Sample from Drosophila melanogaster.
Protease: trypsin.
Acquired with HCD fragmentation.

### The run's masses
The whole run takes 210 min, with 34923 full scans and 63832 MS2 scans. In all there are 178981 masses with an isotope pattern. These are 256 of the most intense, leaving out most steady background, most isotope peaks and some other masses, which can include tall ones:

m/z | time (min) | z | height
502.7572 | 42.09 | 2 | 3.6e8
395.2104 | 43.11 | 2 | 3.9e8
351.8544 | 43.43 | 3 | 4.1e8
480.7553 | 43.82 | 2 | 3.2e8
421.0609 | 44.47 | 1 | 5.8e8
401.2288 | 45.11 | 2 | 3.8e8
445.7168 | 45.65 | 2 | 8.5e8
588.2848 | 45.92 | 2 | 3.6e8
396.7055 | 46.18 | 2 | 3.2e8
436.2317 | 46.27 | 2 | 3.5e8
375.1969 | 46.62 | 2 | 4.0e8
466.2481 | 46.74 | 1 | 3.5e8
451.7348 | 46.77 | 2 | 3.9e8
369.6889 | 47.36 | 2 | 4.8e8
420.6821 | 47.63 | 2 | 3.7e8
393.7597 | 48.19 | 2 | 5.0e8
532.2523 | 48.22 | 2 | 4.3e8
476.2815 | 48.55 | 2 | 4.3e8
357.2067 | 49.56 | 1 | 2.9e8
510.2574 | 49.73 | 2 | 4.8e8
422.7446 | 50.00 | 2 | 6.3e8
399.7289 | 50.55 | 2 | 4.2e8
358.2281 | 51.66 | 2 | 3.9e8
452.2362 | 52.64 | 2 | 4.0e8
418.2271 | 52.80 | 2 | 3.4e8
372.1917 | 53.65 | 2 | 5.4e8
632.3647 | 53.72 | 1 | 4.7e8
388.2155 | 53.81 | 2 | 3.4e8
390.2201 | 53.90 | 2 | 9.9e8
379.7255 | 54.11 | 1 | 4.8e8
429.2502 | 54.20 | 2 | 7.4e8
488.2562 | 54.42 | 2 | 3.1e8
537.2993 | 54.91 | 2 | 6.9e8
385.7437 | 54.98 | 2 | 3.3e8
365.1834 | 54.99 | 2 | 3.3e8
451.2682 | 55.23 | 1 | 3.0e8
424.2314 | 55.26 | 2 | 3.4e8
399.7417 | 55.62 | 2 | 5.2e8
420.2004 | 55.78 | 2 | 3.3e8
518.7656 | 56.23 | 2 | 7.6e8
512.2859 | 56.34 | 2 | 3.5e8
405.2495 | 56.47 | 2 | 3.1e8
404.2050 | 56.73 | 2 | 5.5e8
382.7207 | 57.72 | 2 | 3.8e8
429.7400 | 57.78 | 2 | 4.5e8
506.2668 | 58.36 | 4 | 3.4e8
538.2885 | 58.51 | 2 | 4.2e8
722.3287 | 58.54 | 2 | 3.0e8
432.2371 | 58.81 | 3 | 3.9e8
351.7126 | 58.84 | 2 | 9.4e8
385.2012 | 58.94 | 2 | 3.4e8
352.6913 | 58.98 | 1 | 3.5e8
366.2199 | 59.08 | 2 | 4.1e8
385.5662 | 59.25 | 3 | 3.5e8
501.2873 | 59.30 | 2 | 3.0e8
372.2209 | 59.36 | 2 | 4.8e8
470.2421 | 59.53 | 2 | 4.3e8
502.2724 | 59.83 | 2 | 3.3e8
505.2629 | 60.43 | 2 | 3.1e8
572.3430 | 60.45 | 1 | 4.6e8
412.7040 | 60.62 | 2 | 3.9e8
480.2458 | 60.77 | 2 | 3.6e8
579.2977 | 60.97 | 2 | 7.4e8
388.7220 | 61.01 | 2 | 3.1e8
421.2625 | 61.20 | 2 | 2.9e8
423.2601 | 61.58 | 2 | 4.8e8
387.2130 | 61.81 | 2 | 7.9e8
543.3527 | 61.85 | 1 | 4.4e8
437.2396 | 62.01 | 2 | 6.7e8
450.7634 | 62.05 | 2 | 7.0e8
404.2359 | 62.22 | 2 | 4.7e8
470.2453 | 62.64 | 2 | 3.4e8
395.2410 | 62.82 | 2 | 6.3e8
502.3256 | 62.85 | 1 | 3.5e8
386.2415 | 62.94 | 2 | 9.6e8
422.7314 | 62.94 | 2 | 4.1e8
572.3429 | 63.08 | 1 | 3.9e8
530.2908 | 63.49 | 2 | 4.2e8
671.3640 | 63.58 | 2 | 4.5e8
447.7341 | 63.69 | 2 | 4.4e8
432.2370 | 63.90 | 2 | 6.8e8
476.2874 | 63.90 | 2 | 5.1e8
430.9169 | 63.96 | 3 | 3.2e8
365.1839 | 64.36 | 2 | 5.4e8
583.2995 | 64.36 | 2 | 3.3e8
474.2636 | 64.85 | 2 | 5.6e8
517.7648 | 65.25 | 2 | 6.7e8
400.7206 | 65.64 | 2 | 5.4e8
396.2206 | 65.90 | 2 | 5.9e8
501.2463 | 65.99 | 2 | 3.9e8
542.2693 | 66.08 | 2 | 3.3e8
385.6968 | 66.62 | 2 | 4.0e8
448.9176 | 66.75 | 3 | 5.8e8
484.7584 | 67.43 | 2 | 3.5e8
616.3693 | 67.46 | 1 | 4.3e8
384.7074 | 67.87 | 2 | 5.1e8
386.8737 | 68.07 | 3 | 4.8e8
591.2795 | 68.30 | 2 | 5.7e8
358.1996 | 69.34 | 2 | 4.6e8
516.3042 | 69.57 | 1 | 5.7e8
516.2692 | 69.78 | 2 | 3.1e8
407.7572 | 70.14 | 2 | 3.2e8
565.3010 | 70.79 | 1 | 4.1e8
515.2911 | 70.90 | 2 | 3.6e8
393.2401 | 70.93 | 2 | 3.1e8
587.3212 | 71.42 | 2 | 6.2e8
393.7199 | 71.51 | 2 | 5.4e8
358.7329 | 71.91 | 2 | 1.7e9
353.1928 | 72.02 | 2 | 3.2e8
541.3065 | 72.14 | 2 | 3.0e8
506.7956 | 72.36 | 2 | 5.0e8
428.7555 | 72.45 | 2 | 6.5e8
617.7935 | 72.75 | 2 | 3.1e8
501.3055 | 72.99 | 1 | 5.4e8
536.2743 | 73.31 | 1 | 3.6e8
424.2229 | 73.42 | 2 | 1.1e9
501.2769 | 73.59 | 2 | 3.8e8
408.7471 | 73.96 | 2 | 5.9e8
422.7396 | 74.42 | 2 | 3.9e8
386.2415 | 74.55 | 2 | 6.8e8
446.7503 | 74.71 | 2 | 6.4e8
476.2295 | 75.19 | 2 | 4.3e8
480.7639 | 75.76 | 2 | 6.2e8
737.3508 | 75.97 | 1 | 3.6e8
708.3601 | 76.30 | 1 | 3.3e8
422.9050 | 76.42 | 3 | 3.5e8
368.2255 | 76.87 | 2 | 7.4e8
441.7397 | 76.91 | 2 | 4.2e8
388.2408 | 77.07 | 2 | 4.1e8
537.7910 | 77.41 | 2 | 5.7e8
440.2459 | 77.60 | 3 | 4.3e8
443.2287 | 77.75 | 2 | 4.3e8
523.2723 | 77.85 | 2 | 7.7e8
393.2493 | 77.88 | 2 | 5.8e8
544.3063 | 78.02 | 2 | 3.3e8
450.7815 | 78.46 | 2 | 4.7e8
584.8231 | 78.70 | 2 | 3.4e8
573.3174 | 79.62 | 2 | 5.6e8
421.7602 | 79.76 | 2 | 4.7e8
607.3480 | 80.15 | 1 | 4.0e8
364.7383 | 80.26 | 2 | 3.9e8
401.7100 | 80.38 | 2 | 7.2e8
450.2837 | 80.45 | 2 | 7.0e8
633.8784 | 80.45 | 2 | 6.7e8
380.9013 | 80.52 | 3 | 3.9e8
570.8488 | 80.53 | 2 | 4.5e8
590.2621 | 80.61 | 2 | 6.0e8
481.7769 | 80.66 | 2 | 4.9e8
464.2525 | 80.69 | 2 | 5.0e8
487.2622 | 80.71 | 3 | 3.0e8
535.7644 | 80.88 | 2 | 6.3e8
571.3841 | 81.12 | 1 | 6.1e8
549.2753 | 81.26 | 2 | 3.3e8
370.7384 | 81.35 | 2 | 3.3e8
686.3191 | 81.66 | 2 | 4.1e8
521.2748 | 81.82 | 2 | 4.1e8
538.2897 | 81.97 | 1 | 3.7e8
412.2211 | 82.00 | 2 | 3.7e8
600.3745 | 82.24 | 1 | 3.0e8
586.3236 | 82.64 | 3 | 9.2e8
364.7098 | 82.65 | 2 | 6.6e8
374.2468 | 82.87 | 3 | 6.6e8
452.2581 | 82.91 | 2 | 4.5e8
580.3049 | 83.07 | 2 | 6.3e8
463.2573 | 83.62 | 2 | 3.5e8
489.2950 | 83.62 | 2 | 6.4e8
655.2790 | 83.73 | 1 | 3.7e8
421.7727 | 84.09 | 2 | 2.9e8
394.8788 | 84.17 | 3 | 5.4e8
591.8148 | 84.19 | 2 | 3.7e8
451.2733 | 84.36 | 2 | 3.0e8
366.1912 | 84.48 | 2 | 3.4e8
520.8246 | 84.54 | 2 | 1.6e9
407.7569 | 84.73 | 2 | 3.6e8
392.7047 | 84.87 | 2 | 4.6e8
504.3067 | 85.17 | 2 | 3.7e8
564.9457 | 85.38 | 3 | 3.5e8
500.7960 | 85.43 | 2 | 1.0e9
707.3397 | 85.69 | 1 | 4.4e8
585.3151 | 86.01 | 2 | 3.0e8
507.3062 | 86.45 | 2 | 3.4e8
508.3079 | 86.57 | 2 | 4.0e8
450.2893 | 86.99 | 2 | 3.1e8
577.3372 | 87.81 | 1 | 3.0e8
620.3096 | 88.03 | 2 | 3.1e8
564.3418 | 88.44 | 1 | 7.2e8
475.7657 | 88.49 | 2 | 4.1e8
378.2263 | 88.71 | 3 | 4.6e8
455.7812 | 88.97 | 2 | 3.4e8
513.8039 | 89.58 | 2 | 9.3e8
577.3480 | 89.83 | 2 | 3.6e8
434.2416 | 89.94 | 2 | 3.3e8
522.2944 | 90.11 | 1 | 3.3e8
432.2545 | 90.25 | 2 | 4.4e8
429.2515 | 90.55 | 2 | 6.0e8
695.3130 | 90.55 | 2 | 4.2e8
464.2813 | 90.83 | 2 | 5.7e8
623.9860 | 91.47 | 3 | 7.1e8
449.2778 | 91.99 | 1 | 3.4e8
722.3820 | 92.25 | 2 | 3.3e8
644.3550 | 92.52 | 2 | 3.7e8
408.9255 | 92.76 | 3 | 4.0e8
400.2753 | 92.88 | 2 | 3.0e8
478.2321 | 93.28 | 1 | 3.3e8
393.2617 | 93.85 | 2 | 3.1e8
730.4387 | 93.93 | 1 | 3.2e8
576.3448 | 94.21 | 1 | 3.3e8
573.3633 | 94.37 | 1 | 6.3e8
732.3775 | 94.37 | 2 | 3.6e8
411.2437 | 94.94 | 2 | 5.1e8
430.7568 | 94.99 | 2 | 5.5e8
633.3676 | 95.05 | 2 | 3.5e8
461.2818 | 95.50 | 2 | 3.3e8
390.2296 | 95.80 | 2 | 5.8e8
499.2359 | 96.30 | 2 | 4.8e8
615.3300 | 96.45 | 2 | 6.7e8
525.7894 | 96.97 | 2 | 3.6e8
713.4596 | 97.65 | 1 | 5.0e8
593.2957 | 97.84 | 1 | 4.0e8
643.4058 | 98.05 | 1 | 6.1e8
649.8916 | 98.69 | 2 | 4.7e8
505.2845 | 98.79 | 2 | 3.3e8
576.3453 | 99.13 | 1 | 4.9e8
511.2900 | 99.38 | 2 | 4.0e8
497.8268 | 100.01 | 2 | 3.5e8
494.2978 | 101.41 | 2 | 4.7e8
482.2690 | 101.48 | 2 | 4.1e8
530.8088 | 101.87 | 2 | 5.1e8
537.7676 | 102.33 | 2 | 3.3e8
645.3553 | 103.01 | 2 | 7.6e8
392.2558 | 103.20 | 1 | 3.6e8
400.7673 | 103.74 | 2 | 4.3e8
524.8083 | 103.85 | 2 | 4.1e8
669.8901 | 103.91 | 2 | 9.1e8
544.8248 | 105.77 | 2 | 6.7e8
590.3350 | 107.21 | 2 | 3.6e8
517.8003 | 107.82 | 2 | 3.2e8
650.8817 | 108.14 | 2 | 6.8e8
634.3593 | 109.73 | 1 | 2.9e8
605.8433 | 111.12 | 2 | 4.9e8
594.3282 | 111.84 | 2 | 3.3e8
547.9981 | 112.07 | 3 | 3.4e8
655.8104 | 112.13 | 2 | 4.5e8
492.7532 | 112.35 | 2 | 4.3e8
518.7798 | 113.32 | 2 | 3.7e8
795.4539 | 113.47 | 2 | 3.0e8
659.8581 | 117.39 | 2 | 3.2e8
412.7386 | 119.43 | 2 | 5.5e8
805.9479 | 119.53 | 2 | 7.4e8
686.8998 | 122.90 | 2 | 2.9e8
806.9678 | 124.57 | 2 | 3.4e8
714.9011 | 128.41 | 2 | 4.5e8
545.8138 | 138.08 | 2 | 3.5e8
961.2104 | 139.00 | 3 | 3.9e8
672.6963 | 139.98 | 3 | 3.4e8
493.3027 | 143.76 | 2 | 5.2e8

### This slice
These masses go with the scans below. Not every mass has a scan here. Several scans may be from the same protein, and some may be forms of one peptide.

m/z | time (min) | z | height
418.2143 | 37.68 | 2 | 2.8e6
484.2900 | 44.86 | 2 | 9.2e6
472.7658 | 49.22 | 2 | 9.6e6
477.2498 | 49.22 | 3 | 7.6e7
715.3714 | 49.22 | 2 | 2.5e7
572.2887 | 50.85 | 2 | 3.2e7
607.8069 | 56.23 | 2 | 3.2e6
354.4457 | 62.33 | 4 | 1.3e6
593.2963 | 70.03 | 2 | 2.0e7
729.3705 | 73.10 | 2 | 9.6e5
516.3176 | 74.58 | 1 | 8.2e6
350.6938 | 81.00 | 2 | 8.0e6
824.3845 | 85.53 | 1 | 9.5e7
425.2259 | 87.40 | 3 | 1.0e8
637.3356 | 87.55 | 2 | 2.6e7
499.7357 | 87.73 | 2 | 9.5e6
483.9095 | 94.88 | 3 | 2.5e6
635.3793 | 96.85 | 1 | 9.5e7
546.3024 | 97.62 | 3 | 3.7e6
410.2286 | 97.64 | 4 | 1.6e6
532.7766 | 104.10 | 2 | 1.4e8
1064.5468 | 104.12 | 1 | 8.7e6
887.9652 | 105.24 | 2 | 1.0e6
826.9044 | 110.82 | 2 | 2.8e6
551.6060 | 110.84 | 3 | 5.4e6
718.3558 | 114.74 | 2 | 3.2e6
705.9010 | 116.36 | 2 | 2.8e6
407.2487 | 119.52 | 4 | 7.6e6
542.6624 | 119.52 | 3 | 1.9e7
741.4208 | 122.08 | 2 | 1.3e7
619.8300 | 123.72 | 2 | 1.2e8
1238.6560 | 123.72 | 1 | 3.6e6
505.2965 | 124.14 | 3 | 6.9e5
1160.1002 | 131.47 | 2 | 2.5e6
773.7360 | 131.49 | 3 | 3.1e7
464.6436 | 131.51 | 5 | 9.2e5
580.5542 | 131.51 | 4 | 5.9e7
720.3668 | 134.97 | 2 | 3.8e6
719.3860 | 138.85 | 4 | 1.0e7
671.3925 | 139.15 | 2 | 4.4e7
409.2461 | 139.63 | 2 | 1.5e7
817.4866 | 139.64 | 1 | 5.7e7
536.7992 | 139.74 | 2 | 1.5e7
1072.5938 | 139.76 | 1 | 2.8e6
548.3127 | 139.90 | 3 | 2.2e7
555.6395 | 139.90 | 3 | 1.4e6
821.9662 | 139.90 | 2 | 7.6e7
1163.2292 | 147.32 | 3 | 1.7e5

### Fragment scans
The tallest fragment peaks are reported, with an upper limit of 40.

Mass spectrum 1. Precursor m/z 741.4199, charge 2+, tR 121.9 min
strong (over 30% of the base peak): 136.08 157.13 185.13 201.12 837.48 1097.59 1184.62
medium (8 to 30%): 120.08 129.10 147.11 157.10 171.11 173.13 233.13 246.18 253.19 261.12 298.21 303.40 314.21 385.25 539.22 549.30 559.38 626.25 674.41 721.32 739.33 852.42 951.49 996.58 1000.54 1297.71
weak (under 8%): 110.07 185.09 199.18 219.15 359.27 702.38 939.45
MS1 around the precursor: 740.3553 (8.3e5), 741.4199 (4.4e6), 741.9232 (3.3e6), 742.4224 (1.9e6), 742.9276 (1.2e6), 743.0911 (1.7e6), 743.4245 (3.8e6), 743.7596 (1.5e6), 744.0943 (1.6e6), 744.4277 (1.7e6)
Shortlist: {"AIISPYYDSLLVK": "99%"}
Protein: Pyruvate carboxylase (Pcb, Q0E9E2)
Fragment annotation:
* 129.10 = y(1)-H2O
* 136.08 = imm. Y
* 147.11 = y(1)
* 157.10 = int SP-CO
* 157.13 = a(2)
* 173.13 = int IS-CO
* 185.09 = int SP
* 185.13 = b(2)
* 201.12 = int IS
* 233.13 = int PY-CO
* 246.18 = y(2)
* 261.12 = int PY
* 298.21 = b(3)
* 314.21 = int IIS
* 359.27 = y(3)
* 385.25 = b(4)
* 539.22 = int PYYD
* 549.30 = y(9)^2
* 559.38 = y(5)
* 626.25 = int PYYDS
* 674.41 = y(6)
* 739.33 = int PYYDSL
* 837.48 = y(7)
* 1000.54 = y(8)
* 1097.59 = y(9)
* 1184.62 = y(10)
* 1297.71 = y(11)

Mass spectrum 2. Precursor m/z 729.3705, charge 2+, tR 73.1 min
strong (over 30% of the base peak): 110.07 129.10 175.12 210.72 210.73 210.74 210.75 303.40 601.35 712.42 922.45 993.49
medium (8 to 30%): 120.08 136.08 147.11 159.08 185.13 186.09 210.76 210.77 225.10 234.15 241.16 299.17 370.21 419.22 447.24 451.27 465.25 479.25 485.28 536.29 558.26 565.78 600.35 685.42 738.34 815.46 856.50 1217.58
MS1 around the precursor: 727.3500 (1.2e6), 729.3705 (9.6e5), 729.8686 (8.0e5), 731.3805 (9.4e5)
Shortlist: {"[+27.9949]-VISHASDLQSSASK": "80%"}
Protein: Pyruvate carboxylase (Pcb, Q0E9E2), if the peptide is right
Fragment annotation:
* 110.07 = imm. H
* 129.10 = y(1)-H2O
* 147.11 = y(1)
* 234.15 = y(2)
* 241.16 = b(2)
* 447.24 = b(4)-H2O
* 465.25 = b(4)
* 479.25 = y(5)
* 536.29 = b(5)
* 565.78 = y(11)^2
* 738.34 = b(7)
* 922.45 = y(9)
* 993.49 = y(10)
* 1217.58 = y(12)

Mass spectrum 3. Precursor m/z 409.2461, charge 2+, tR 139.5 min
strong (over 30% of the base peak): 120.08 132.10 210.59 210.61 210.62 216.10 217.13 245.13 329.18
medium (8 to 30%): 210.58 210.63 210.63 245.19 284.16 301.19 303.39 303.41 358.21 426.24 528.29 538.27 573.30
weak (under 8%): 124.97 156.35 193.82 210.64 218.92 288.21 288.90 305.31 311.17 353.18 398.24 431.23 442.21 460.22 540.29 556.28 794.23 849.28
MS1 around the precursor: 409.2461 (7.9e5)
Shortlist: {"TNIPFLL": "95%"}
Protein: Pyruvate carboxylase (Pcb, Q0E9E2)
Fragment annotation:
* 120.08 = imm. F
* 132.10 = y(1)
* 216.10 = b(2)
* 217.13 = int PF-CO
* 245.13 = int PF
* 245.19 = y(2)
* 301.19 = a(3)
* 311.17 = b(3)-H2O
* 329.18 = b(3)
* 358.21 = int IPF
* 398.24 = a(4)
* 426.24 = b(4)
* 556.28 = b(5)-NH3
* 573.30 = b(5)

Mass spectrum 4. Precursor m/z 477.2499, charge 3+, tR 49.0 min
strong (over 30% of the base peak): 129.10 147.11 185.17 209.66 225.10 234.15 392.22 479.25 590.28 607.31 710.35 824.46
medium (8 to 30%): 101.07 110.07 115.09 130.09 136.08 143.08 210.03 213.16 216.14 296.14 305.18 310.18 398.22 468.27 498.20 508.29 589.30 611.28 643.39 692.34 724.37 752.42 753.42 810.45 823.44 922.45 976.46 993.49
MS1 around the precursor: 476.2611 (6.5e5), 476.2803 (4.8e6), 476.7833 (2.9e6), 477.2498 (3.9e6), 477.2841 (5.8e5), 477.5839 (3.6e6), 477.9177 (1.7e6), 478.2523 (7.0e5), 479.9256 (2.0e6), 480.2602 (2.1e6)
Shortlist: {"VISHASDLQSSASK": "99%"}
Protein: Pyruvate carboxylase (Pcb, Q0E9E2)
Fragment annotation:
* 101.07 = imm. Q
* 110.07 = imm. H
* 129.10 = y(1)-H2O
* 130.09 = y(1)-NH3
* 147.11 = y(1)
* 185.17 = a(2)
* 213.16 = b(2)
* 216.14 = y(2)-H2O
* 225.10 = int SH
* 234.15 = y(2)
* 296.14 = int SHA
* 305.18 = y(3)
* 392.22 = y(4)
* 479.25 = y(5)
* 508.29 = b(5)
* 589.30 = y(6)-H2O
* 590.28 = y(6)-NH3
* 607.31 = y(6)
* 692.34 = b(7)-H2O
* 710.35 = b(7)
* 823.44 = b(8)
* 922.45 = y(9)
* 976.46 = y(10)-NH3
* 993.49 = y(10)

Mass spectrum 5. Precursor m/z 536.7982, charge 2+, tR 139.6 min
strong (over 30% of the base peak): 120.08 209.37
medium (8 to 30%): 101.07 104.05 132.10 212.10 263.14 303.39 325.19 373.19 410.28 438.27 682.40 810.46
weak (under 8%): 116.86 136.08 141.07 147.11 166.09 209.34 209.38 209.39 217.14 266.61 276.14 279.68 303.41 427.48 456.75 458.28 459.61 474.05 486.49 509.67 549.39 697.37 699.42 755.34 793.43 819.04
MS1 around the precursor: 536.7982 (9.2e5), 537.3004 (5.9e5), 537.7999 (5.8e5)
Shortlist: {"IPNIPFQML": "99%"}
Protein: Pyruvate carboxylase (Pcb, Q0E9E2)
Fragment annotation:
* 101.07 = imm. Q
* 104.05 = imm. M
* 120.08 = imm. F
* 132.10 = y(1)
* 263.14 = y(2)
* 325.19 = b(3)
* 373.19 = int PFQ
* 410.28 = a(4)
* 438.27 = b(4)
* 682.40 = b(6)
* 697.37 = int PNIPFQ
* 793.43 = b(7)-NH3
* 810.46 = b(7)

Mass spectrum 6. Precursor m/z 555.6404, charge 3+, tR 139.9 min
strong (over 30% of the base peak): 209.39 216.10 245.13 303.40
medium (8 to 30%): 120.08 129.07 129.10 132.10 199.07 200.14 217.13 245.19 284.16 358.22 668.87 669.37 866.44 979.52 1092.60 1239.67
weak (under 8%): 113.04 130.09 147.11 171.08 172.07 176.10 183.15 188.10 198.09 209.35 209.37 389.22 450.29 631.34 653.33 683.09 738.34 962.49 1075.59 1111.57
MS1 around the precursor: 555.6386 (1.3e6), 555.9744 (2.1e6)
Relative to scan 3, the neutral mass is about 847.42 Da heavier. Recurring here: scan 3's b(2). Shifted by that mass: that scan's y(1) to 979.52 (y(8) here), y(2) to 1092.60 (y(9) here).
Shortlist: {"TNIPFLLNVLENQK with a sodium ion in place of a proton (+21.982 Da) (unlocalised)": "90%"}
Protein: Pyruvate carboxylase (Pcb, Q0E9E2)
Fragment annotation:
* 120.08 = imm. F
* 129.10 = y(1)-H2O
* 130.09 = y(1)-NH3
* 147.11 = y(1)
* 188.10 = a(2)
* 198.09 = b(2)-H2O
* 199.07 = b(2)-NH3
* 216.10 = b(2)
* 217.13 = int PF-CO
* 245.13 = int PF
* 358.22 = int IPF
* 389.22 = y(3)
* 653.33 = y(5)
* 668.87 = y(11)^2
* 669.37 = b(6)-NH3
* 866.44 = y(7)
* 962.49 = y(8)-NH3
* 979.52 = y(8)
* 1075.59 = y(9)-NH3
* 1092.60 = y(9)
* 1239.67 = y(10)

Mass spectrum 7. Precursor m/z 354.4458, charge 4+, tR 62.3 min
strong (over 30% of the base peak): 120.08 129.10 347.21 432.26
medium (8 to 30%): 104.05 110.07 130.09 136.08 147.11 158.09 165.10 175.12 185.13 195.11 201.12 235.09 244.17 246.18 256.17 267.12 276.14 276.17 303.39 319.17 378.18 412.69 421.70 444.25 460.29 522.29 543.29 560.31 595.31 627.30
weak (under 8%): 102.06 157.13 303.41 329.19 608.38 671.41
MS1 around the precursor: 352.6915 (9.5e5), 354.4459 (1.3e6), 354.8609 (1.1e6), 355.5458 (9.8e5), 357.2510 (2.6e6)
Shortlist: {"FRDAHQSLLATR": "99%"}
Protein: Pyruvate carboxylase (Pcb, Q0E9E2)
Fragment annotation:
* 110.07 = imm. H
* 120.08 = imm. F
* 157.13 = int LA-CO
* 158.09 = y(1)-NH3
* 165.10 = y(3)-H2O^2
* 175.12 = y(1)
* 185.13 = int LA
* 201.12 = int SL
* 276.17 = y(2)
* 329.19 = y(3)-H2O
* 347.21 = y(3)
* 378.18 = b(6)^2
* 412.69 = b(7)-H2O^2
* 421.70 = b(7)^2
* 460.29 = y(4)
* 627.30 = b(5)

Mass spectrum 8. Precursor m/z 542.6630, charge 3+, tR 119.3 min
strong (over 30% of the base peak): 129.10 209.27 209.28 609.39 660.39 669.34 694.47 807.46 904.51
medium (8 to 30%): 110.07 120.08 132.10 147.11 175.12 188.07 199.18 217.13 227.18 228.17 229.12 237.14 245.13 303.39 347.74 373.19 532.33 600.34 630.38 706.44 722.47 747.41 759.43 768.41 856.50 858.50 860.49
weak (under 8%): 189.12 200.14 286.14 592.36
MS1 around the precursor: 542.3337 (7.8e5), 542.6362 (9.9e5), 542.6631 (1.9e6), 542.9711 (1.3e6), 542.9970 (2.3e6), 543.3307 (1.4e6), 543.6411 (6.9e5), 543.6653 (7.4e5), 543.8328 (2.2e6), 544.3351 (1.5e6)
Shortlist: {"KRIPNIPFQMLLR": "99%"}
Protein: Pyruvate carboxylase (Pcb, Q0E9E2)
Fragment annotation:
* 120.08 = imm. F
* 175.12 = y(1)
* 373.19 = int PFQ
* 532.33 = y(4)
* 592.36 = b(5)-NH3
* 609.39 = b(5)
* 660.39 = y(5)
* 694.47 = a(6)
* 722.47 = b(6)
* 807.46 = y(6)
* 904.51 = y(7)

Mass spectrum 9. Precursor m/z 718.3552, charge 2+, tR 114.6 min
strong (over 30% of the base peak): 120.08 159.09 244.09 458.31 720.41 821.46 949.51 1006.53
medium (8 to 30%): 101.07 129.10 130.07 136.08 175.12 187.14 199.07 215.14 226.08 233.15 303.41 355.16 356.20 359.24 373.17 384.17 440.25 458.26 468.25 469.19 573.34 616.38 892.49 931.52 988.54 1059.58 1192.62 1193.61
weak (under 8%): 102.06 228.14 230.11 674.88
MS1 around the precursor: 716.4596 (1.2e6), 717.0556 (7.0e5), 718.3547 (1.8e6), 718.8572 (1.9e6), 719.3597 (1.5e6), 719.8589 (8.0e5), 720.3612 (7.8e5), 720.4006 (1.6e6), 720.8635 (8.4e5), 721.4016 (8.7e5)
Shortlist: {"ENWGGATFDVALR": "99%"}
Protein: Pyruvate carboxylase (Pcb, Q0E9E2)
Fragment annotation:
* 102.06 = a(1)
* 120.08 = imm. F
* 159.09 = imm. W
* 175.12 = y(1)
* 226.08 = b(2)-H2O
* 230.11 = int GAT
* 244.09 = b(2)
* 359.24 = y(3)
* 458.31 = y(4)
* 469.19 = b(4)-H2O
* 573.34 = y(5)
* 720.41 = y(6)
* 821.46 = y(7)
* 892.49 = y(8)
* 949.51 = y(9)
* 1006.53 = y(10)
* 1192.62 = y(11)

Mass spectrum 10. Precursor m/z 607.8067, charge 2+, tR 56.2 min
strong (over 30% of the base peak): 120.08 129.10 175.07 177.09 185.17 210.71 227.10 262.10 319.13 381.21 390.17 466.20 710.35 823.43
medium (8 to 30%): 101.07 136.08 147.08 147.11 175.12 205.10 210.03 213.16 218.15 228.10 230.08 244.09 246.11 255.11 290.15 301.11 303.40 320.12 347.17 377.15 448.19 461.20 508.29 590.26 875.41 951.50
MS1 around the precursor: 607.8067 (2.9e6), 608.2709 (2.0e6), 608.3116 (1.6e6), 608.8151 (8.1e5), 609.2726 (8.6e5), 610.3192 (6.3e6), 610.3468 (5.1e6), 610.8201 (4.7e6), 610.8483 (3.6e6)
Against scan 4, this peptide measures about 215.13 Da lighter. Shared peaks include scan 4's b(2), b(5), b(7) and b(8). Shifted by that mass: scan 4's y(4) to 177.09 (y(2) here).
Shortlist: {"VISHASDLQSSA": "99%"}
Protein: Pyruvate carboxylase (Pcb, Q0E9E2)
Fragment annotation:
* 101.07 = imm. Q
* 177.09 = y(2)
* 185.17 = a(2)
* 213.16 = b(2)
* 246.11 = y(3)-H2O
* 508.29 = b(5)
* 710.35 = b(7)
* 823.43 = b(8)
* 951.50 = b(9)

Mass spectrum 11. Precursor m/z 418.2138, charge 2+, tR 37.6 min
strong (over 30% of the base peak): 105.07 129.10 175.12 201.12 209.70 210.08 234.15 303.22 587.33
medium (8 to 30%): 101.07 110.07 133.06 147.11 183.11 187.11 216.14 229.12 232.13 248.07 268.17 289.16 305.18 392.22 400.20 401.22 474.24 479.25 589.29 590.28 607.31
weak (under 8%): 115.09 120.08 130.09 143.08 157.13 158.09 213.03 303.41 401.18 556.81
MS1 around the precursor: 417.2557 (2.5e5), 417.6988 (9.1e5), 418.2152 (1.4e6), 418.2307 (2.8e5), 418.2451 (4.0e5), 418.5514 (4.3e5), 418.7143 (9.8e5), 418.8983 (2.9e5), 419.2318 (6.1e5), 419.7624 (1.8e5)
Relative to scan 4, this peptide measures about 594.31 Da lighter. Recurring here: scan 4's y(1), y(2), y(3), y(4), y(5) and y(6). Shifted by that mass: that scan's b(8) to 229.12 (b(2) here).
Shortlist: {"DLQSSASK": "99%"}
Protein: Pyruvate carboxylase (Pcb, Q0E9E2)
Fragment annotation:
* 101.07 = imm. Q
* 129.10 = y(1)-H2O
* 130.09 = y(1)-NH3
* 147.11 = y(1)
* 201.12 = a(2)
* 216.14 = y(2)-H2O
* 229.12 = b(2)
* 234.15 = y(2)
* 305.18 = y(3)
* 392.22 = y(4)
* 479.25 = y(5)
* 589.29 = y(6)-H2O
* 590.28 = y(6)-NH3
* 607.31 = y(6)

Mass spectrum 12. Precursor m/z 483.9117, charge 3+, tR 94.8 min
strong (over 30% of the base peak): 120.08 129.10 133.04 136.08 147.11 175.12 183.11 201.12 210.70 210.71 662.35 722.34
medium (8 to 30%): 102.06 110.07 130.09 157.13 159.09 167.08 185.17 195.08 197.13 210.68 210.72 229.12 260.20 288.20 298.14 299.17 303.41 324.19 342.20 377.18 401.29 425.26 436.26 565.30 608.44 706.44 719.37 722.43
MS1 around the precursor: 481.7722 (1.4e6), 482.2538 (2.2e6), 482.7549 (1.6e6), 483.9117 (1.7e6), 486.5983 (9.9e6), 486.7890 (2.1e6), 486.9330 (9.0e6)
Shortlist: {"EVLVC[+57.0215]EGPEAFAK selected as M+1": "99%"}
Protein: Pyruvate carboxylase (Pcb, Q0E9E2)
Fragment annotation:
* 102.06 = a(1)
* 120.08 = imm. F
* 129.10 = y(1)-H2O
* 130.09 = y(1)-NH3
* 133.04 = imm. C(cam)
* 147.11 = y(1)
* 183.11 = y(3)^2
* 201.12 = a(2)
* 229.12 = b(2)
* 298.14 = int PEA
* 324.19 = b(3)-H2O
* 342.20 = b(3)
* 436.26 = y(4)
* 565.30 = y(5)
* 662.35 = y(6)
* 719.37 = y(7)

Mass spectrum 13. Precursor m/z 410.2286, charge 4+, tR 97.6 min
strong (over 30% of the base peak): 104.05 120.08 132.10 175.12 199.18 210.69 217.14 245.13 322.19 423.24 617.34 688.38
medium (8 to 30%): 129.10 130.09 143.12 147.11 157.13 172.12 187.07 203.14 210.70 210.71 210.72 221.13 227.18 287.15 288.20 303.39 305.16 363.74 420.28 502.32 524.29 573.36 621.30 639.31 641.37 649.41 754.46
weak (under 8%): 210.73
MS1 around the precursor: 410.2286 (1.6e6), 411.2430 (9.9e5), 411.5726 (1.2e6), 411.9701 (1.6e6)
Shortlist: {"NRKELLLMDTTFR selected as M+1": "99%"}
Protein: Pyruvate carboxylase (Pcb, Q0E9E2)
Fragment annotation:
* 104.05 = imm. M
* 120.08 = imm. F
* 175.12 = y(1)
* 305.16 = y(2)-NH3
* 322.19 = y(2)
* 423.24 = y(3)
* 524.29 = y(4)
* 621.30 = y(5)-H2O
* 639.31 = y(5)
* 641.37 = b(5)
* 754.46 = b(6)

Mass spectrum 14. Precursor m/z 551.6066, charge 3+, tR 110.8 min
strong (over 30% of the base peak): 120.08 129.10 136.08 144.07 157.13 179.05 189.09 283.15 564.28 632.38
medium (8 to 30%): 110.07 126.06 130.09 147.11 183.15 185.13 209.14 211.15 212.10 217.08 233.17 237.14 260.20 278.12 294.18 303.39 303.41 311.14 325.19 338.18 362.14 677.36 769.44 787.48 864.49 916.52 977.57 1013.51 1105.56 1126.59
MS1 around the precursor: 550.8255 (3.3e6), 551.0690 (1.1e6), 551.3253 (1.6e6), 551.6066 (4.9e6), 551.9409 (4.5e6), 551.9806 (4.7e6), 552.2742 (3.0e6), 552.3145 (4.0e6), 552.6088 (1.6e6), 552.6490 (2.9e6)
Shortlist: {"DTYFIDEHPQLFK": "99%"}
Protein: Pyruvate carboxylase (Pcb, Q0E9E2)
Fragment annotation:
* 110.07 = imm. H
* 120.08 = imm. F
* 129.10 = y(1)-H2O
* 130.09 = y(1)-NH3
* 136.08 = imm. Y
* 147.11 = y(1)
* 189.09 = a(2)
* 217.08 = b(2)
* 283.15 = int YF-CO
* 294.18 = y(2)
* 311.14 = int YF
* 362.14 = b(3)-H2O
* 632.38 = y(5)
* 769.44 = y(6)
* 1013.51 = y(8)
* 1126.59 = y(9)

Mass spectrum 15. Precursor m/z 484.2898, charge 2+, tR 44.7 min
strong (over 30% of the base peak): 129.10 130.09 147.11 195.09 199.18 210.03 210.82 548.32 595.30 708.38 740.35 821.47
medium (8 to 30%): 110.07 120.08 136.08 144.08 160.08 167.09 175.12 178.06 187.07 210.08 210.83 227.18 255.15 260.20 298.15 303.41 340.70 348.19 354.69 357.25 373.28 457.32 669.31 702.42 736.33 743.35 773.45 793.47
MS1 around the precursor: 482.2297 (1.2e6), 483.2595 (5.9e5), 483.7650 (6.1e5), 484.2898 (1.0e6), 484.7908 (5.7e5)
Shortlist: {"VRSHDLLK": "90%"}
Protein: Pyruvate carboxylase (Pcb, Q0E9E2)
Fragment annotation:
* 110.07 = imm. H
* 129.10 = y(1)-H2O
* 130.09 = y(1)-NH3
* 147.11 = y(1)
* 260.20 = y(2)
* 298.15 = b(5)^2
* 348.19 = y(6)-NH3^2
* 354.69 = b(6)^2
* 373.28 = y(3)
* 595.30 = b(5)
* 708.38 = b(6)
* 793.47 = a(7)
* 821.47 = b(7)

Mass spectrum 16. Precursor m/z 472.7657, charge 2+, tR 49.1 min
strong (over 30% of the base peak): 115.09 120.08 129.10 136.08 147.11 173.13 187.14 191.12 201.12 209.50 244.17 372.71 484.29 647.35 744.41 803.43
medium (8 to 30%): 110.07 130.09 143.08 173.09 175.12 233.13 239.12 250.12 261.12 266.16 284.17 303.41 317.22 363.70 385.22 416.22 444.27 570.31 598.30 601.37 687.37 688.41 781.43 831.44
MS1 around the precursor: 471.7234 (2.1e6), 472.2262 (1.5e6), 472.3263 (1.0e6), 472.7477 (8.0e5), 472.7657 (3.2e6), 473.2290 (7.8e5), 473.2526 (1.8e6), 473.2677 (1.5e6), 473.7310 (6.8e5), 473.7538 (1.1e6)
Shortlist: {"ISPYVTHK": "99%"}
Protein: Pyruvate carboxylase (Pcb, Q0E9E2)
Fragment annotation:
* 110.07 = imm. H
* 129.10 = y(1)-H2O
* 130.09 = y(1)-NH3
* 136.08 = imm. Y
* 147.11 = y(1)
* 173.13 = a(2)
* 201.12 = b(2)
* 233.13 = int PY-CO
* 239.12 = int TH
* 261.12 = int PY
* 266.16 = y(2)-H2O
* 284.17 = y(2)
* 363.70 = y(6)-H2O^2
* 372.71 = y(6)^2
* 385.22 = y(3)
* 416.22 = y(7)^2
* 484.29 = y(4)
* 598.30 = int PYVTH
* 647.35 = y(5)
* 744.41 = y(6)
* 831.44 = y(7)

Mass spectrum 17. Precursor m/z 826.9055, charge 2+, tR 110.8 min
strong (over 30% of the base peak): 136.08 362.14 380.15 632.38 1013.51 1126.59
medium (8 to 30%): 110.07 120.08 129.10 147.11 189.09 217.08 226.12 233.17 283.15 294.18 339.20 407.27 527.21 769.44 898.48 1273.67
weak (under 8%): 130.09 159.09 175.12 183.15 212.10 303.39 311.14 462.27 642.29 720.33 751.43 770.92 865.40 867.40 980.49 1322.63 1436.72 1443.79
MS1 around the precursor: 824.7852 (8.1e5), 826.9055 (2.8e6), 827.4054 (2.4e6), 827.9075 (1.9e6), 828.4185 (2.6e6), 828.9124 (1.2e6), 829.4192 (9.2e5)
The same neutral mass as scan 14, in a different charge state and at about the same time. The peaks in common include that scan's b(2), y(1), y(2), y(5), y(6), y(8) and y(9).
Shortlist: {"DTYFIDEHPQLFK": "99%"}
Protein: Pyruvate carboxylase (Pcb, Q0E9E2)
Fragment annotation:
* 110.07 = imm. H
* 120.08 = imm. F
* 129.10 = y(1)-H2O
* 130.09 = y(1)-NH3
* 136.08 = imm. Y
* 147.11 = y(1)
* 189.09 = a(2)
* 217.08 = b(2)
* 226.12 = int PQ
* 283.15 = int YF-CO
* 294.18 = y(2)
* 311.14 = int YF
* 339.20 = int PQL
* 362.14 = b(3)-H2O
* 380.15 = b(3)
* 407.27 = y(3)
* 527.21 = b(4)
* 632.38 = y(5)
* 769.44 = y(6)
* 898.48 = y(7)
* 1013.51 = y(8)
* 1126.59 = y(9)
* 1273.67 = y(10)
* 1436.72 = y(11)

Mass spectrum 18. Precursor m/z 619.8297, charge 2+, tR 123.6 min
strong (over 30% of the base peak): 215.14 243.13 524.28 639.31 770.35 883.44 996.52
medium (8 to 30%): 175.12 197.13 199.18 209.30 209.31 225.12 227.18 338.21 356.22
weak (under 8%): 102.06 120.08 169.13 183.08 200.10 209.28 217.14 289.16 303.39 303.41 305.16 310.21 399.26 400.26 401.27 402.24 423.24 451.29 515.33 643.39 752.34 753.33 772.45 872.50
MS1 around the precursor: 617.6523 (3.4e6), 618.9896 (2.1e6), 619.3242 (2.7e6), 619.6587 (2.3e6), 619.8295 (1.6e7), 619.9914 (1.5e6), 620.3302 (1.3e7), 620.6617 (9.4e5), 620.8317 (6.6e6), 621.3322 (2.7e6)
Shortlist: {"ELLLMDTTFR": "99%"}
Protein: Pyruvate carboxylase (Pcb, Q0E9E2)
Fragment annotation:
* 102.06 = a(1)
* 120.08 = imm. F
* 175.12 = y(1)
* 199.18 = int LL-CO
* 215.14 = a(2)
* 225.12 = b(2)-H2O
* 227.18 = int LL
* 243.13 = b(2)
* 305.16 = y(2)-NH3
* 338.21 = b(3)-H2O
* 356.22 = b(3)
* 423.24 = y(3)
* 451.29 = b(4)-H2O
* 524.28 = y(4)
* 639.31 = y(5)
* 752.34 = y(6)-H2O
* 770.35 = y(6)
* 883.44 = y(7)
* 996.52 = y(8)

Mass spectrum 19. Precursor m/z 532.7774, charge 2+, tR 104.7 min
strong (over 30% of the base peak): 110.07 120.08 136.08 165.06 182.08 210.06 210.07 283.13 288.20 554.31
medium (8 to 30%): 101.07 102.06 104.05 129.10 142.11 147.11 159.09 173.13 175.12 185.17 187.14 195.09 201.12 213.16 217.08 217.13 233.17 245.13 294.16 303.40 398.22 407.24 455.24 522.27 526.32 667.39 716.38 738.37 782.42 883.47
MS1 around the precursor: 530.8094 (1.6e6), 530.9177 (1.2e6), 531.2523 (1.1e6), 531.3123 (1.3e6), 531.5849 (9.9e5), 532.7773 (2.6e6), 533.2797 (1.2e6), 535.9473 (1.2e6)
Shortlist: {"FLHGVLDTY": "99%"}
Protein: Pyruvate carboxylase (Pcb, Q0E9E2)
Fragment annotation:
* 110.07 = imm. H
* 120.08 = imm. F
* 136.08 = imm. Y
* 182.08 = y(1)
* 185.17 = int VL-CO
* 195.09 = int HG
* 213.16 = int VL
* 217.08 = int DT
* 233.17 = a(2)
* 283.13 = y(2)
* 294.16 = int HGV
* 398.22 = b(3)
* 407.24 = int LHGV
* 455.24 = b(4)
* 526.32 = a(5)
* 554.31 = b(5)
* 667.39 = b(6)
* 782.42 = b(7)
* 883.47 = b(8)

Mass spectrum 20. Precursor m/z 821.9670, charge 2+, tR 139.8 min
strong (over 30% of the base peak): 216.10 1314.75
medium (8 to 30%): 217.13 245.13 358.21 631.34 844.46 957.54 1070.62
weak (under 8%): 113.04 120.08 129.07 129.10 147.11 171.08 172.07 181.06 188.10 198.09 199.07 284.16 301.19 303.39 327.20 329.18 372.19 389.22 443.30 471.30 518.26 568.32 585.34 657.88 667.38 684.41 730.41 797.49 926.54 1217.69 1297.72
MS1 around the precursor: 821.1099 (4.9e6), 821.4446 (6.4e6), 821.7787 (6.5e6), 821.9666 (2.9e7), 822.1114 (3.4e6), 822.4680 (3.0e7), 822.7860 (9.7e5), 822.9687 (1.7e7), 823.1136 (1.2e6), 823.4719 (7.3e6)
Relative to scan 6, the neutral mass is about 21.98 Da lighter. Recurring here: that scan's b(2), y(1) and y(3). Moved by the same mass: scan 6's y(5) to 631.34, y(7) to 844.46, y(8) to 957.54, y(9) to 1070.62, y(10) to 1217.69.
Shortlist: {"TNIPFLLNVLENQK": "99%"}
Protein: Pyruvate carboxylase (Pcb, Q0E9E2)
Fragment annotation:
* 120.08 = imm. F
* 129.10 = y(1)-H2O
* 147.11 = y(1)
* 188.10 = a(2)
* 198.09 = b(2)-H2O
* 199.07 = b(2)-NH3
* 216.10 = b(2)
* 217.13 = int PF-CO
* 245.13 = int PF
* 301.19 = a(3)
* 327.20 = int LNV
* 329.18 = b(3)
* 358.21 = int IPF
* 372.19 = y(3)-NH3
* 389.22 = y(3)
* 471.30 = int IPFL
* 518.26 = y(4)
* 585.34 = int PFLLN
* 631.34 = y(5)
* 657.88 = y(11)^2
* 684.41 = int PFLLNV
* 730.41 = y(6)
* 844.46 = y(7)
* 957.54 = y(8)
* 1070.62 = y(9)
* 1217.69 = y(10)
* 1297.72 = y(11)-NH3
* 1314.75 = y(11)

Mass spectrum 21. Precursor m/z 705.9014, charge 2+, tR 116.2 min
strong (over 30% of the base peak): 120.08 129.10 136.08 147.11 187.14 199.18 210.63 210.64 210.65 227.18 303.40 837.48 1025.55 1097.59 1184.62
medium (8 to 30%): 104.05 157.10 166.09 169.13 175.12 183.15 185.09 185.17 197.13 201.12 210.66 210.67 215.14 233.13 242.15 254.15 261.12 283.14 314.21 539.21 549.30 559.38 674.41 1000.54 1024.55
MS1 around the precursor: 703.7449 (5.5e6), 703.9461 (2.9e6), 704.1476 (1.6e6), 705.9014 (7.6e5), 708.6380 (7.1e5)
Against scan 1, this peptide measures about 71.04 Da lighter. Recurring here: that scan's y(1), y(5), y(6), y(7), y(8), y(9), y(9)^2 and y(10). Moved by the same mass: that scan's b(3) to 227.18 (b(2) here), b(4) to 314.21 (b(3) here).
Shortlist: {"IISPYYDSLLVK": "99%"}
Protein: Pyruvate carboxylase (Pcb, Q0E9E2)
Fragment annotation:
* 129.10 = y(1)-H2O
* 136.08 = imm. Y
* 147.11 = y(1)
* 199.18 = a(2)
* 227.18 = b(2)
* 314.21 = b(3)
* 539.21 = int PYYD
* 549.30 = y(9)^2
* 559.38 = y(5)
* 674.41 = y(6)
* 837.48 = y(7)
* 1000.54 = y(8)
* 1097.59 = y(9)
* 1184.62 = y(10)

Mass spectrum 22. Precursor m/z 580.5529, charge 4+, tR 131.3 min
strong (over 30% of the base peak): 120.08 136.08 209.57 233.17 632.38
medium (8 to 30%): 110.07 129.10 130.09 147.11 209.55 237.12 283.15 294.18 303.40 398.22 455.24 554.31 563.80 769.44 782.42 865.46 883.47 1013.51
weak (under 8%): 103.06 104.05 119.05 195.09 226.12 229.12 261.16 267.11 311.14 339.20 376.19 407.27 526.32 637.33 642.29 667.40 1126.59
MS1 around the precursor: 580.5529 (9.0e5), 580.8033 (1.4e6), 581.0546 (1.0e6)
Against scan 14, this peptide measures about 666.38 Da heavier. Shared peaks include scan 14's y(1), y(2), y(5), y(6), y(8) and y(9). Moved by the same mass: that scan's b(2) to 883.47 (b(8) here).
Shortlist: {"FLHGVLDTYFIDEHPQLFK": "99%"}
Protein: Pyruvate carboxylase (Pcb, Q0E9E2)
Fragment annotation:
* 110.07 = imm. H
* 120.08 = imm. F
* 129.10 = y(1)-H2O
* 130.09 = y(1)-NH3
* 136.08 = imm. Y
* 147.11 = y(1)
* 195.09 = int HG
* 226.12 = int PQ
* 229.12 = int LD
* 233.17 = a(2)
* 261.16 = b(2)
* 267.11 = int EH
* 283.15 = int YF-CO
* 294.18 = y(2)
* 311.14 = int YF
* 339.20 = int PQL
* 376.19 = int FID
* 398.22 = b(3)
* 407.27 = y(3)
* 455.24 = b(4)
* 526.32 = a(5)
* 554.31 = b(5)
* 563.80 = y(9)^2
* 632.38 = y(5)
* 637.33 = y(10)^2
* 667.40 = b(6)
* 769.44 = y(6)
* 782.42 = b(7)
* 865.46 = b(8)-H2O
* 883.47 = b(8)
* 1013.51 = y(8)
* 1126.59 = y(9)

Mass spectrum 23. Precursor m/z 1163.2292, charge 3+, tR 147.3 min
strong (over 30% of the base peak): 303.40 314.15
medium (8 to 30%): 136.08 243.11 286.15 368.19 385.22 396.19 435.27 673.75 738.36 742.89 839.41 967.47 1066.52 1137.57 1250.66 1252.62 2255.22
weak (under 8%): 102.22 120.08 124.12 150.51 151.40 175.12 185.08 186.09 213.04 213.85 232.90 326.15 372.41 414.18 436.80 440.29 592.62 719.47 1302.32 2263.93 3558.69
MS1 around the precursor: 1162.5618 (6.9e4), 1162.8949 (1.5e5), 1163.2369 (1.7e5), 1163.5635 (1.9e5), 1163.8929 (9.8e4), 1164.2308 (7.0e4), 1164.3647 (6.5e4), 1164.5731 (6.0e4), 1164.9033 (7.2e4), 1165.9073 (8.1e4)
Shortlist: {"GANAVGYTSYPDNVVYKFC[+57.0215]ELAVQTGMDIFR selected as M+2": "85%"}
Protein: Pyruvate carboxylase (Pcb, Q0E9E2)
Fragment annotation:
* 120.08 = imm. F
* 136.08 = imm. Y
* 175.12 = y(1)
* 243.11 = b(3)
* 286.15 = a(4)
* 314.15 = b(4)
* 396.19 = b(5)-NH3
* 435.27 = y(3)
* 738.36 = y(6)
* 839.41 = y(7)
* 967.47 = y(8)
* 1137.57 = y(10)
* 1250.66 = y(11)

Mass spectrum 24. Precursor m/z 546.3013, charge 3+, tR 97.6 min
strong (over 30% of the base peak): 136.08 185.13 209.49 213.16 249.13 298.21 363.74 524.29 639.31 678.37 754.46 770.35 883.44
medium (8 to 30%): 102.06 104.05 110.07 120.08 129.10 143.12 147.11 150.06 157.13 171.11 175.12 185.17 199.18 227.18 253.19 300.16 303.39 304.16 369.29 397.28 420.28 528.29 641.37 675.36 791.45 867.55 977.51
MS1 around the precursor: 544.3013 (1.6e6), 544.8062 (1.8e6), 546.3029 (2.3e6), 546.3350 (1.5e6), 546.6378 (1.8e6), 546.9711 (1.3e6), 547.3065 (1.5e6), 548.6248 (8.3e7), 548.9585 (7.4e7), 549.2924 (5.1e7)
Compared with scan 18, this peptide measures about 398.24 Da heavier. Shared peaks include scan 18's y(1), y(4), y(5), y(6) and y(7). Moved by the same mass: that scan's b(2) to 641.37 (b(5) here), b(3) to 754.46 (b(6) here).
Shortlist: {"NRKELLLMDTTFR": "99%"}
Protein: Pyruvate carboxylase (Pcb, Q0E9E2)
Fragment annotation:
* 102.06 = imm. E
* 104.05 = imm. M
* 120.08 = imm. F
* 175.12 = y(1)
* 524.29 = y(4)
* 528.29 = b(4)
* 639.31 = y(5)
* 641.37 = b(5)
* 675.36 = y(11)-NH3^2
* 754.46 = b(6)
* 770.35 = y(6)
* 867.55 = b(7)
* 883.44 = y(7)

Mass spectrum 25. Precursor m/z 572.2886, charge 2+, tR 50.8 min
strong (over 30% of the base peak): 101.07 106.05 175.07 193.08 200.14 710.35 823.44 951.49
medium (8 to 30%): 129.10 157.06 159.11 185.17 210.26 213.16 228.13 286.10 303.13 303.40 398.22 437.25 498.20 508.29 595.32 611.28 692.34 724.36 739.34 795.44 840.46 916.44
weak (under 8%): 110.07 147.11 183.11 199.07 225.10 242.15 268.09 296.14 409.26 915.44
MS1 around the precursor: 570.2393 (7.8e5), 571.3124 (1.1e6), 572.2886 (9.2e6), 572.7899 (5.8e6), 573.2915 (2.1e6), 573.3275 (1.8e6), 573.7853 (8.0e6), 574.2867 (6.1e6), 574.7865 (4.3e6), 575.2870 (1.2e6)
Relative to scan 10, the neutral mass is about 71.04 Da lighter. The peaks in common include scan 10's b(2), b(5), b(7), b(8) and b(9). Shifted by that mass: scan 10's y(2) to 106.05 (y(1) here).
Shortlist: {"VISHASDLQSS": "99%"}
Protein: Pyruvate carboxylase (Pcb, Q0E9E2)
Fragment annotation:
* 101.07 = imm. Q
* 106.05 = y(1)
* 110.07 = imm. H
* 175.07 = y(2)-H2O
* 185.17 = a(2)
* 193.08 = y(2)
* 213.16 = b(2)
* 225.10 = int SH
* 242.15 = int LQ
* 296.14 = int SHA
* 303.13 = y(3)-H2O
* 409.26 = a(4)
* 437.25 = b(4)
* 508.29 = b(5)
* 595.32 = b(6)
* 692.34 = b(7)-H2O
* 710.35 = b(7)
* 795.44 = a(8)
* 823.44 = b(8)
* 951.49 = b(9)

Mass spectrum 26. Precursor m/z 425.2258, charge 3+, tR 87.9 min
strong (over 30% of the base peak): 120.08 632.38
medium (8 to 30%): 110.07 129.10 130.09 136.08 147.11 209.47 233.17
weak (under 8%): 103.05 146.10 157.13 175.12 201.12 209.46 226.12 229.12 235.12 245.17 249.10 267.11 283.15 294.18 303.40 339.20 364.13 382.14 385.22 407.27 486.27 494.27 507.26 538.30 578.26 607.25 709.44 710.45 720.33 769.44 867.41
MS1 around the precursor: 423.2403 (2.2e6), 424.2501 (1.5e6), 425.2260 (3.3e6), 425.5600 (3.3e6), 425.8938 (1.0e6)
Relative to scan 17, the neutral mass is about 379.14 Da lighter. Shared peaks include scan 17's y(1), y(2), y(3), y(5) and y(6).
Shortlist: {"FIDEHPQLFK": "99%"}
Protein: Pyruvate carboxylase (Pcb, Q0E9E2)
Fragment annotation:
* 110.07 = imm. H
* 120.08 = imm. F
* 129.10 = y(1)-H2O
* 130.09 = y(1)-NH3
* 147.11 = y(1)
* 201.12 = int ID-CO
* 226.12 = int PQ
* 229.12 = int ID
* 233.17 = a(2)
* 235.12 = int HP
* 249.10 = int EH-H2O
* 267.11 = int EH
* 294.18 = y(2)
* 339.20 = int PQL
* 364.13 = int DEH-H2O
* 382.14 = int DEH
* 385.22 = y(6)^2
* 407.27 = y(3)
* 486.27 = int PQLF
* 507.26 = y(8)^2
* 632.38 = y(5)
* 769.44 = y(6)
* 867.41 = b(7)

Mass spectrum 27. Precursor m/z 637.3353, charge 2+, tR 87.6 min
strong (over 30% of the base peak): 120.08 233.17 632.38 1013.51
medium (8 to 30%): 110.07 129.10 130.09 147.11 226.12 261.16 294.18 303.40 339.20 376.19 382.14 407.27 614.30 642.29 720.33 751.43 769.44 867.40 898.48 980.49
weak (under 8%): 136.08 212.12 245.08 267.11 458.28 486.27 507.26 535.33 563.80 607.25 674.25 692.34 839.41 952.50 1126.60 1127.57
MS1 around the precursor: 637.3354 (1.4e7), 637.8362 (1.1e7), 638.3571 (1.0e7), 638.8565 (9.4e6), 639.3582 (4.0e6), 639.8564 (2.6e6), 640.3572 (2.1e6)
The same neutral mass as scan 26, in a different charge state and at about the same time. The peaks in common include scan 26's b(7), y(1), y(2), y(3), y(5), y(6) and y(8)^2.
Shortlist: {"FIDEHPQLFK": "99%"}
Protein: Pyruvate carboxylase (Pcb, Q0E9E2)
Fragment annotation:
* 110.07 = imm. H
* 120.08 = imm. F
* 129.10 = y(1)-H2O
* 130.09 = y(1)-NH3
* 147.11 = y(1)
* 226.12 = int PQ
* 233.17 = a(2)
* 245.08 = int DE
* 261.16 = b(2)
* 267.11 = int EH
* 294.18 = y(2)
* 339.20 = int PQL
* 376.19 = b(3)
* 382.14 = int DEH
* 407.27 = y(3)
* 486.27 = int PQLF
* 507.26 = y(8)^2
* 535.33 = y(4)
* 563.80 = y(9)^2
* 614.30 = a(5)
* 632.38 = y(5)
* 642.29 = b(5)
* 769.44 = y(6)
* 839.41 = a(7)
* 867.40 = b(7)
* 898.48 = y(7)
* 952.50 = a(8)
* 980.49 = b(8)
* 1013.51 = y(8)
* 1126.60 = y(9)

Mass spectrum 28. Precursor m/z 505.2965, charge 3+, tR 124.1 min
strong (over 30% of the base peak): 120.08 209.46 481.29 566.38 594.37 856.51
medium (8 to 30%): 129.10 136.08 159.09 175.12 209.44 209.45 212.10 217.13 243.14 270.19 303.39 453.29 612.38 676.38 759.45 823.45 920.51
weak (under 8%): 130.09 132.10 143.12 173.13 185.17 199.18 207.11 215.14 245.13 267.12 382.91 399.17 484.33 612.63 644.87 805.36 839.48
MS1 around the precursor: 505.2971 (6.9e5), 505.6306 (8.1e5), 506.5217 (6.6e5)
Shortlist: {"RIPNIPFQM[+15.9949]LLR": "99%"}
Protein: Pyruvate carboxylase (Pcb, Q0E9E2)
Fragment annotation:
* 120.08 = imm. F
* 175.12 = y(1)
* 270.19 = b(2)
* 453.29 = a(4)
* 481.29 = b(4)
* 484.33 = y(4)-CH4SO
* 566.38 = a(5)
* 594.37 = b(5)
* 612.38 = y(5)-CH4SO
* 676.38 = y(5)
* 759.45 = y(6)-CH4SO
* 823.45 = y(6)
* 856.51 = y(7)-CH4SO
* 920.51 = y(7)

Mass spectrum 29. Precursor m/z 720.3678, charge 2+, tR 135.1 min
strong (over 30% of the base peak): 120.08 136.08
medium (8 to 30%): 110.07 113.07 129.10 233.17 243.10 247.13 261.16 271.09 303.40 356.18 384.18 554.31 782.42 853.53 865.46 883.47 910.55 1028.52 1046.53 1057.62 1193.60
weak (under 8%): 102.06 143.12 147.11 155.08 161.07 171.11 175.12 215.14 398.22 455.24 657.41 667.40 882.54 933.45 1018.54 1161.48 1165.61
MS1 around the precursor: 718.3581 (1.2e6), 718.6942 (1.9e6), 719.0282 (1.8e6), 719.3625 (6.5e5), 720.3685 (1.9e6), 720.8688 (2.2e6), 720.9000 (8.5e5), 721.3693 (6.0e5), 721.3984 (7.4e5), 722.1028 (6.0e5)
Against scan 19, the neutral mass is about 375.18 Da heavier. Shared peaks include that scan's b(3), b(4), b(5), b(6), b(7) and b(8).
Shortlist: {"FLHGVLDTYFID": "99%"}
Protein: Pyruvate carboxylase (Pcb, Q0E9E2)
Fragment annotation:
* 110.07 = imm. H
* 120.08 = imm. F
* 136.08 = imm. Y
* 233.17 = a(2)
* 247.13 = y(2)
* 261.16 = b(2)
* 398.22 = b(3)
* 455.24 = b(4)
* 554.31 = b(5)
* 667.40 = b(6)
* 782.42 = b(7)
* 865.46 = b(8)-H2O
* 883.47 = b(8)
* 1018.54 = a(9)
* 1028.52 = b(9)-H2O
* 1046.53 = b(9)
* 1165.61 = a(10)
* 1193.60 = b(10)

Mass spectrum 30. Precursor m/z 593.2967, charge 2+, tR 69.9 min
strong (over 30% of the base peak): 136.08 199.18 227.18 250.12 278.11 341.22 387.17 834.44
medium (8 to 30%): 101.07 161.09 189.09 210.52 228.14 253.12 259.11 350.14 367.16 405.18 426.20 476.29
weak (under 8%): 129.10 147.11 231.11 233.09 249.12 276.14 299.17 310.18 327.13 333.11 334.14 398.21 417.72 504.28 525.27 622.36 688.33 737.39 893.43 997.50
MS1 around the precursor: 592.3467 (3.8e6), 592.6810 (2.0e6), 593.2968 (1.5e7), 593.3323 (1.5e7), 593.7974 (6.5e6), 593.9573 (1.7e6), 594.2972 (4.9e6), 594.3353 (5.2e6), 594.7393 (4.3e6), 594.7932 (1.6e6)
Shortlist: {"TSYPDNVVYK": "99%"}
Protein: Pyruvate carboxylase (Pcb, Q0E9E2)
Fragment annotation:
* 129.10 = y(1)-H2O
* 136.08 = imm. Y
* 147.11 = y(1)
* 161.09 = a(2)
* 189.09 = b(2)
* 310.18 = y(2)
* 327.13 = int PDN
* 334.14 = b(3)-H2O
* 417.72 = y(7)^2
* 426.20 = int PDNV
* 525.27 = int PDNVV
* 622.36 = y(5)
* 688.33 = int PDNVVY
* 737.39 = y(6)
* 834.44 = y(7)
* 997.50 = y(8)

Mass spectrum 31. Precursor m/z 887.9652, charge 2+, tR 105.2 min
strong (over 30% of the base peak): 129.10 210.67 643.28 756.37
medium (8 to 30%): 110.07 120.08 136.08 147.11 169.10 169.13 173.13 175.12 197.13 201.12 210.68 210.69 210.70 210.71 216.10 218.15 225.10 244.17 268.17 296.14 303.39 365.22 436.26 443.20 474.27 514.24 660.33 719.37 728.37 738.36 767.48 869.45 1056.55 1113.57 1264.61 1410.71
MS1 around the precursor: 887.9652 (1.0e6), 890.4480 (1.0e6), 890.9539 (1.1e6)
Shortlist: {"GLREVLVC[+57.0215]EGPEAFAK": "99%"}
Protein: Pyruvate carboxylase (Pcb, Q0E9E2)
Fragment annotation:
* 120.08 = imm. F
* 129.10 = y(1)-H2O
* 147.11 = y(1)
* 201.12 = y(2)-NH3
* 218.15 = y(2)
* 365.22 = y(3)
* 436.26 = y(4)
* 660.33 = y(12)^2
* 719.37 = y(7)
* 767.48 = b(7)
* 1056.55 = b(9)
* 1113.57 = b(10)
* 1410.71 = b(13)

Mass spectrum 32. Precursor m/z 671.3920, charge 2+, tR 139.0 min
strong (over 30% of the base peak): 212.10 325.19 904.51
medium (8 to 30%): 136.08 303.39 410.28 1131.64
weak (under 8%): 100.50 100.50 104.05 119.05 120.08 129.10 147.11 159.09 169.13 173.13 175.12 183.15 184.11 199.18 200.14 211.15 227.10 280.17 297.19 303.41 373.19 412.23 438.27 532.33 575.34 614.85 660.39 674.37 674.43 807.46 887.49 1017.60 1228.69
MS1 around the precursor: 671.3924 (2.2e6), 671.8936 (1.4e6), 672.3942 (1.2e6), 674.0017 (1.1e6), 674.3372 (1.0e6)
Against scan 5, the neutral mass is about 269.19 Da heavier. The peaks in common include that scan's b(3) and b(4). Shifted by that mass: scan 5's y(2) to 532.33 (y(4) here).
Shortlist: {"IPNIPFQMLLR": "99%"}
Protein: Pyruvate carboxylase (Pcb, Q0E9E2)
Fragment annotation:
* 104.05 = imm. M
* 120.08 = imm. F
* 175.12 = y(1)
* 183.15 = a(2)
* 184.11 = int PN-CO
* 211.15 = b(2)
* 212.10 = int PN
* 297.19 = a(3)
* 325.19 = b(3)
* 373.19 = int PFQ
* 410.28 = a(4)
* 438.27 = b(4)
* 532.33 = y(4)
* 614.85 = y(10)^2
* 660.39 = y(5)
* 807.46 = y(6)
* 887.49 = y(7)-NH3
* 904.51 = y(7)
* 1017.60 = y(8)
* 1131.64 = y(9)
* 1228.69 = y(10)

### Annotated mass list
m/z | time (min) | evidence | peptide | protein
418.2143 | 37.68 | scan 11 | DLQSSASK | Pcb
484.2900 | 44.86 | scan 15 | VRSHDLLK | Pcb
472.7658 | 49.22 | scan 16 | ISPYVTHK | Pcb
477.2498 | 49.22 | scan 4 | VISHASDLQSSASK | Pcb
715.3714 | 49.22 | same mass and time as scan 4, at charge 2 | VISHASDLQSSASK | Pcb
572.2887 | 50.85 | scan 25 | VISHASDLQSS | Pcb
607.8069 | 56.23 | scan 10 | VISHASDLQSSA | Pcb
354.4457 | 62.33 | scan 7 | FRDAHQSLLATR | Pcb
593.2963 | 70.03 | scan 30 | TSYPDNVVYK | Pcb
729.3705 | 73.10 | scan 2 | [+27.9949]-VISHASDLQSSASK (uncertain) | Pcb, if the peptide is right
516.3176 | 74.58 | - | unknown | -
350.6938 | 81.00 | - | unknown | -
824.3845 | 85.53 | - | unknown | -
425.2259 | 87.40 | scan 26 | FIDEHPQLFK | Pcb
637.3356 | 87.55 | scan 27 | FIDEHPQLFK | Pcb
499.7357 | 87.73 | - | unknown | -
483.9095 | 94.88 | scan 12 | EVLVC[+57.0215]EGPEAFAK selected as M+1 | Pcb
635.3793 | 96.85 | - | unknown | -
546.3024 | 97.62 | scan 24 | NRKELLLMDTTFR | Pcb
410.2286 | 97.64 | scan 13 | NRKELLLMDTTFR selected as M+1 | Pcb
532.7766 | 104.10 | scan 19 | FLHGVLDTY | Pcb
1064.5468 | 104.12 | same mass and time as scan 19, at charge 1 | FLHGVLDTY | Pcb
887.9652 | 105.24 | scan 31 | GLREVLVC[+57.0215]EGPEAFAK | Pcb
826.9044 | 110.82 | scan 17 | DTYFIDEHPQLFK | Pcb
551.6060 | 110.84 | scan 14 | DTYFIDEHPQLFK | Pcb
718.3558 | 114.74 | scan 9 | ENWGGATFDVALR | Pcb
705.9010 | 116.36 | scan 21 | IISPYYDSLLVK | Pcb
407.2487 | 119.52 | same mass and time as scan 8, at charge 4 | KRIPNIPFQMLLR | Pcb
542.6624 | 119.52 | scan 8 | KRIPNIPFQMLLR | Pcb
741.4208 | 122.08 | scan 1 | AIISPYYDSLLVK | Pcb
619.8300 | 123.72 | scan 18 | ELLLMDTTFR | Pcb
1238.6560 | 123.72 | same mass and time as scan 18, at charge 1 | ELLLMDTTFR | Pcb
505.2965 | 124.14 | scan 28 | RIPNIPFQM[+15.9949]LLR | Pcb
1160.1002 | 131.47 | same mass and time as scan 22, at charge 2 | FLHGVLDTYFIDEHPQLFK | Pcb
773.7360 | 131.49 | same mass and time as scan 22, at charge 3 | FLHGVLDTYFIDEHPQLFK | Pcb
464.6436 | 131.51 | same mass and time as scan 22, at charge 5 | FLHGVLDTYFIDEHPQLFK | Pcb
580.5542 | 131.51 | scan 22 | FLHGVLDTYFIDEHPQLFK | Pcb
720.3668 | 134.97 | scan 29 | FLHGVLDTYFID | Pcb
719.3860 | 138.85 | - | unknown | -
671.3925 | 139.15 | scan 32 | IPNIPFQMLLR | Pcb
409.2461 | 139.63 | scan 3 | TNIPFLL | Pcb
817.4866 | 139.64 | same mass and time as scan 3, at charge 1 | TNIPFLL | Pcb
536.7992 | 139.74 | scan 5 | IPNIPFQML | Pcb
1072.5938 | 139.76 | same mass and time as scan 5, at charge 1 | IPNIPFQML | Pcb
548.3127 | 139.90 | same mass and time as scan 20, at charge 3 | TNIPFLLNVLENQK | Pcb
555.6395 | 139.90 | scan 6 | TNIPFLLNVLENQK with a sodium ion in place of a proton (+21.982 Da) (unlocalised) | Pcb
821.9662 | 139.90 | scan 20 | TNIPFLLNVLENQK | Pcb
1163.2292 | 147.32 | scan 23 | GANAVGYTSYPDNVVYKFC[+57.0215]ELAVQTGMDIFR selected as M+2 | Pcb

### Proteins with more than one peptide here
- Scans 1, 3, 4, 5, 6, 7, 8, 9, 10, 11, 12, 13, 14, 15, 16, 17, 18, 19, 20, 21, 22, 23, 24, 25, 26, 27, 28, 29, 30, 31 and 32: 27 peptides of Pyruvate carboxylase (Pcb, Q0E9E2). These scans cover residues 418-444, 459-491, 559-574, 578-616, 624-636 and 651-694 of its 1197 residues. Scan 2 may belong here too.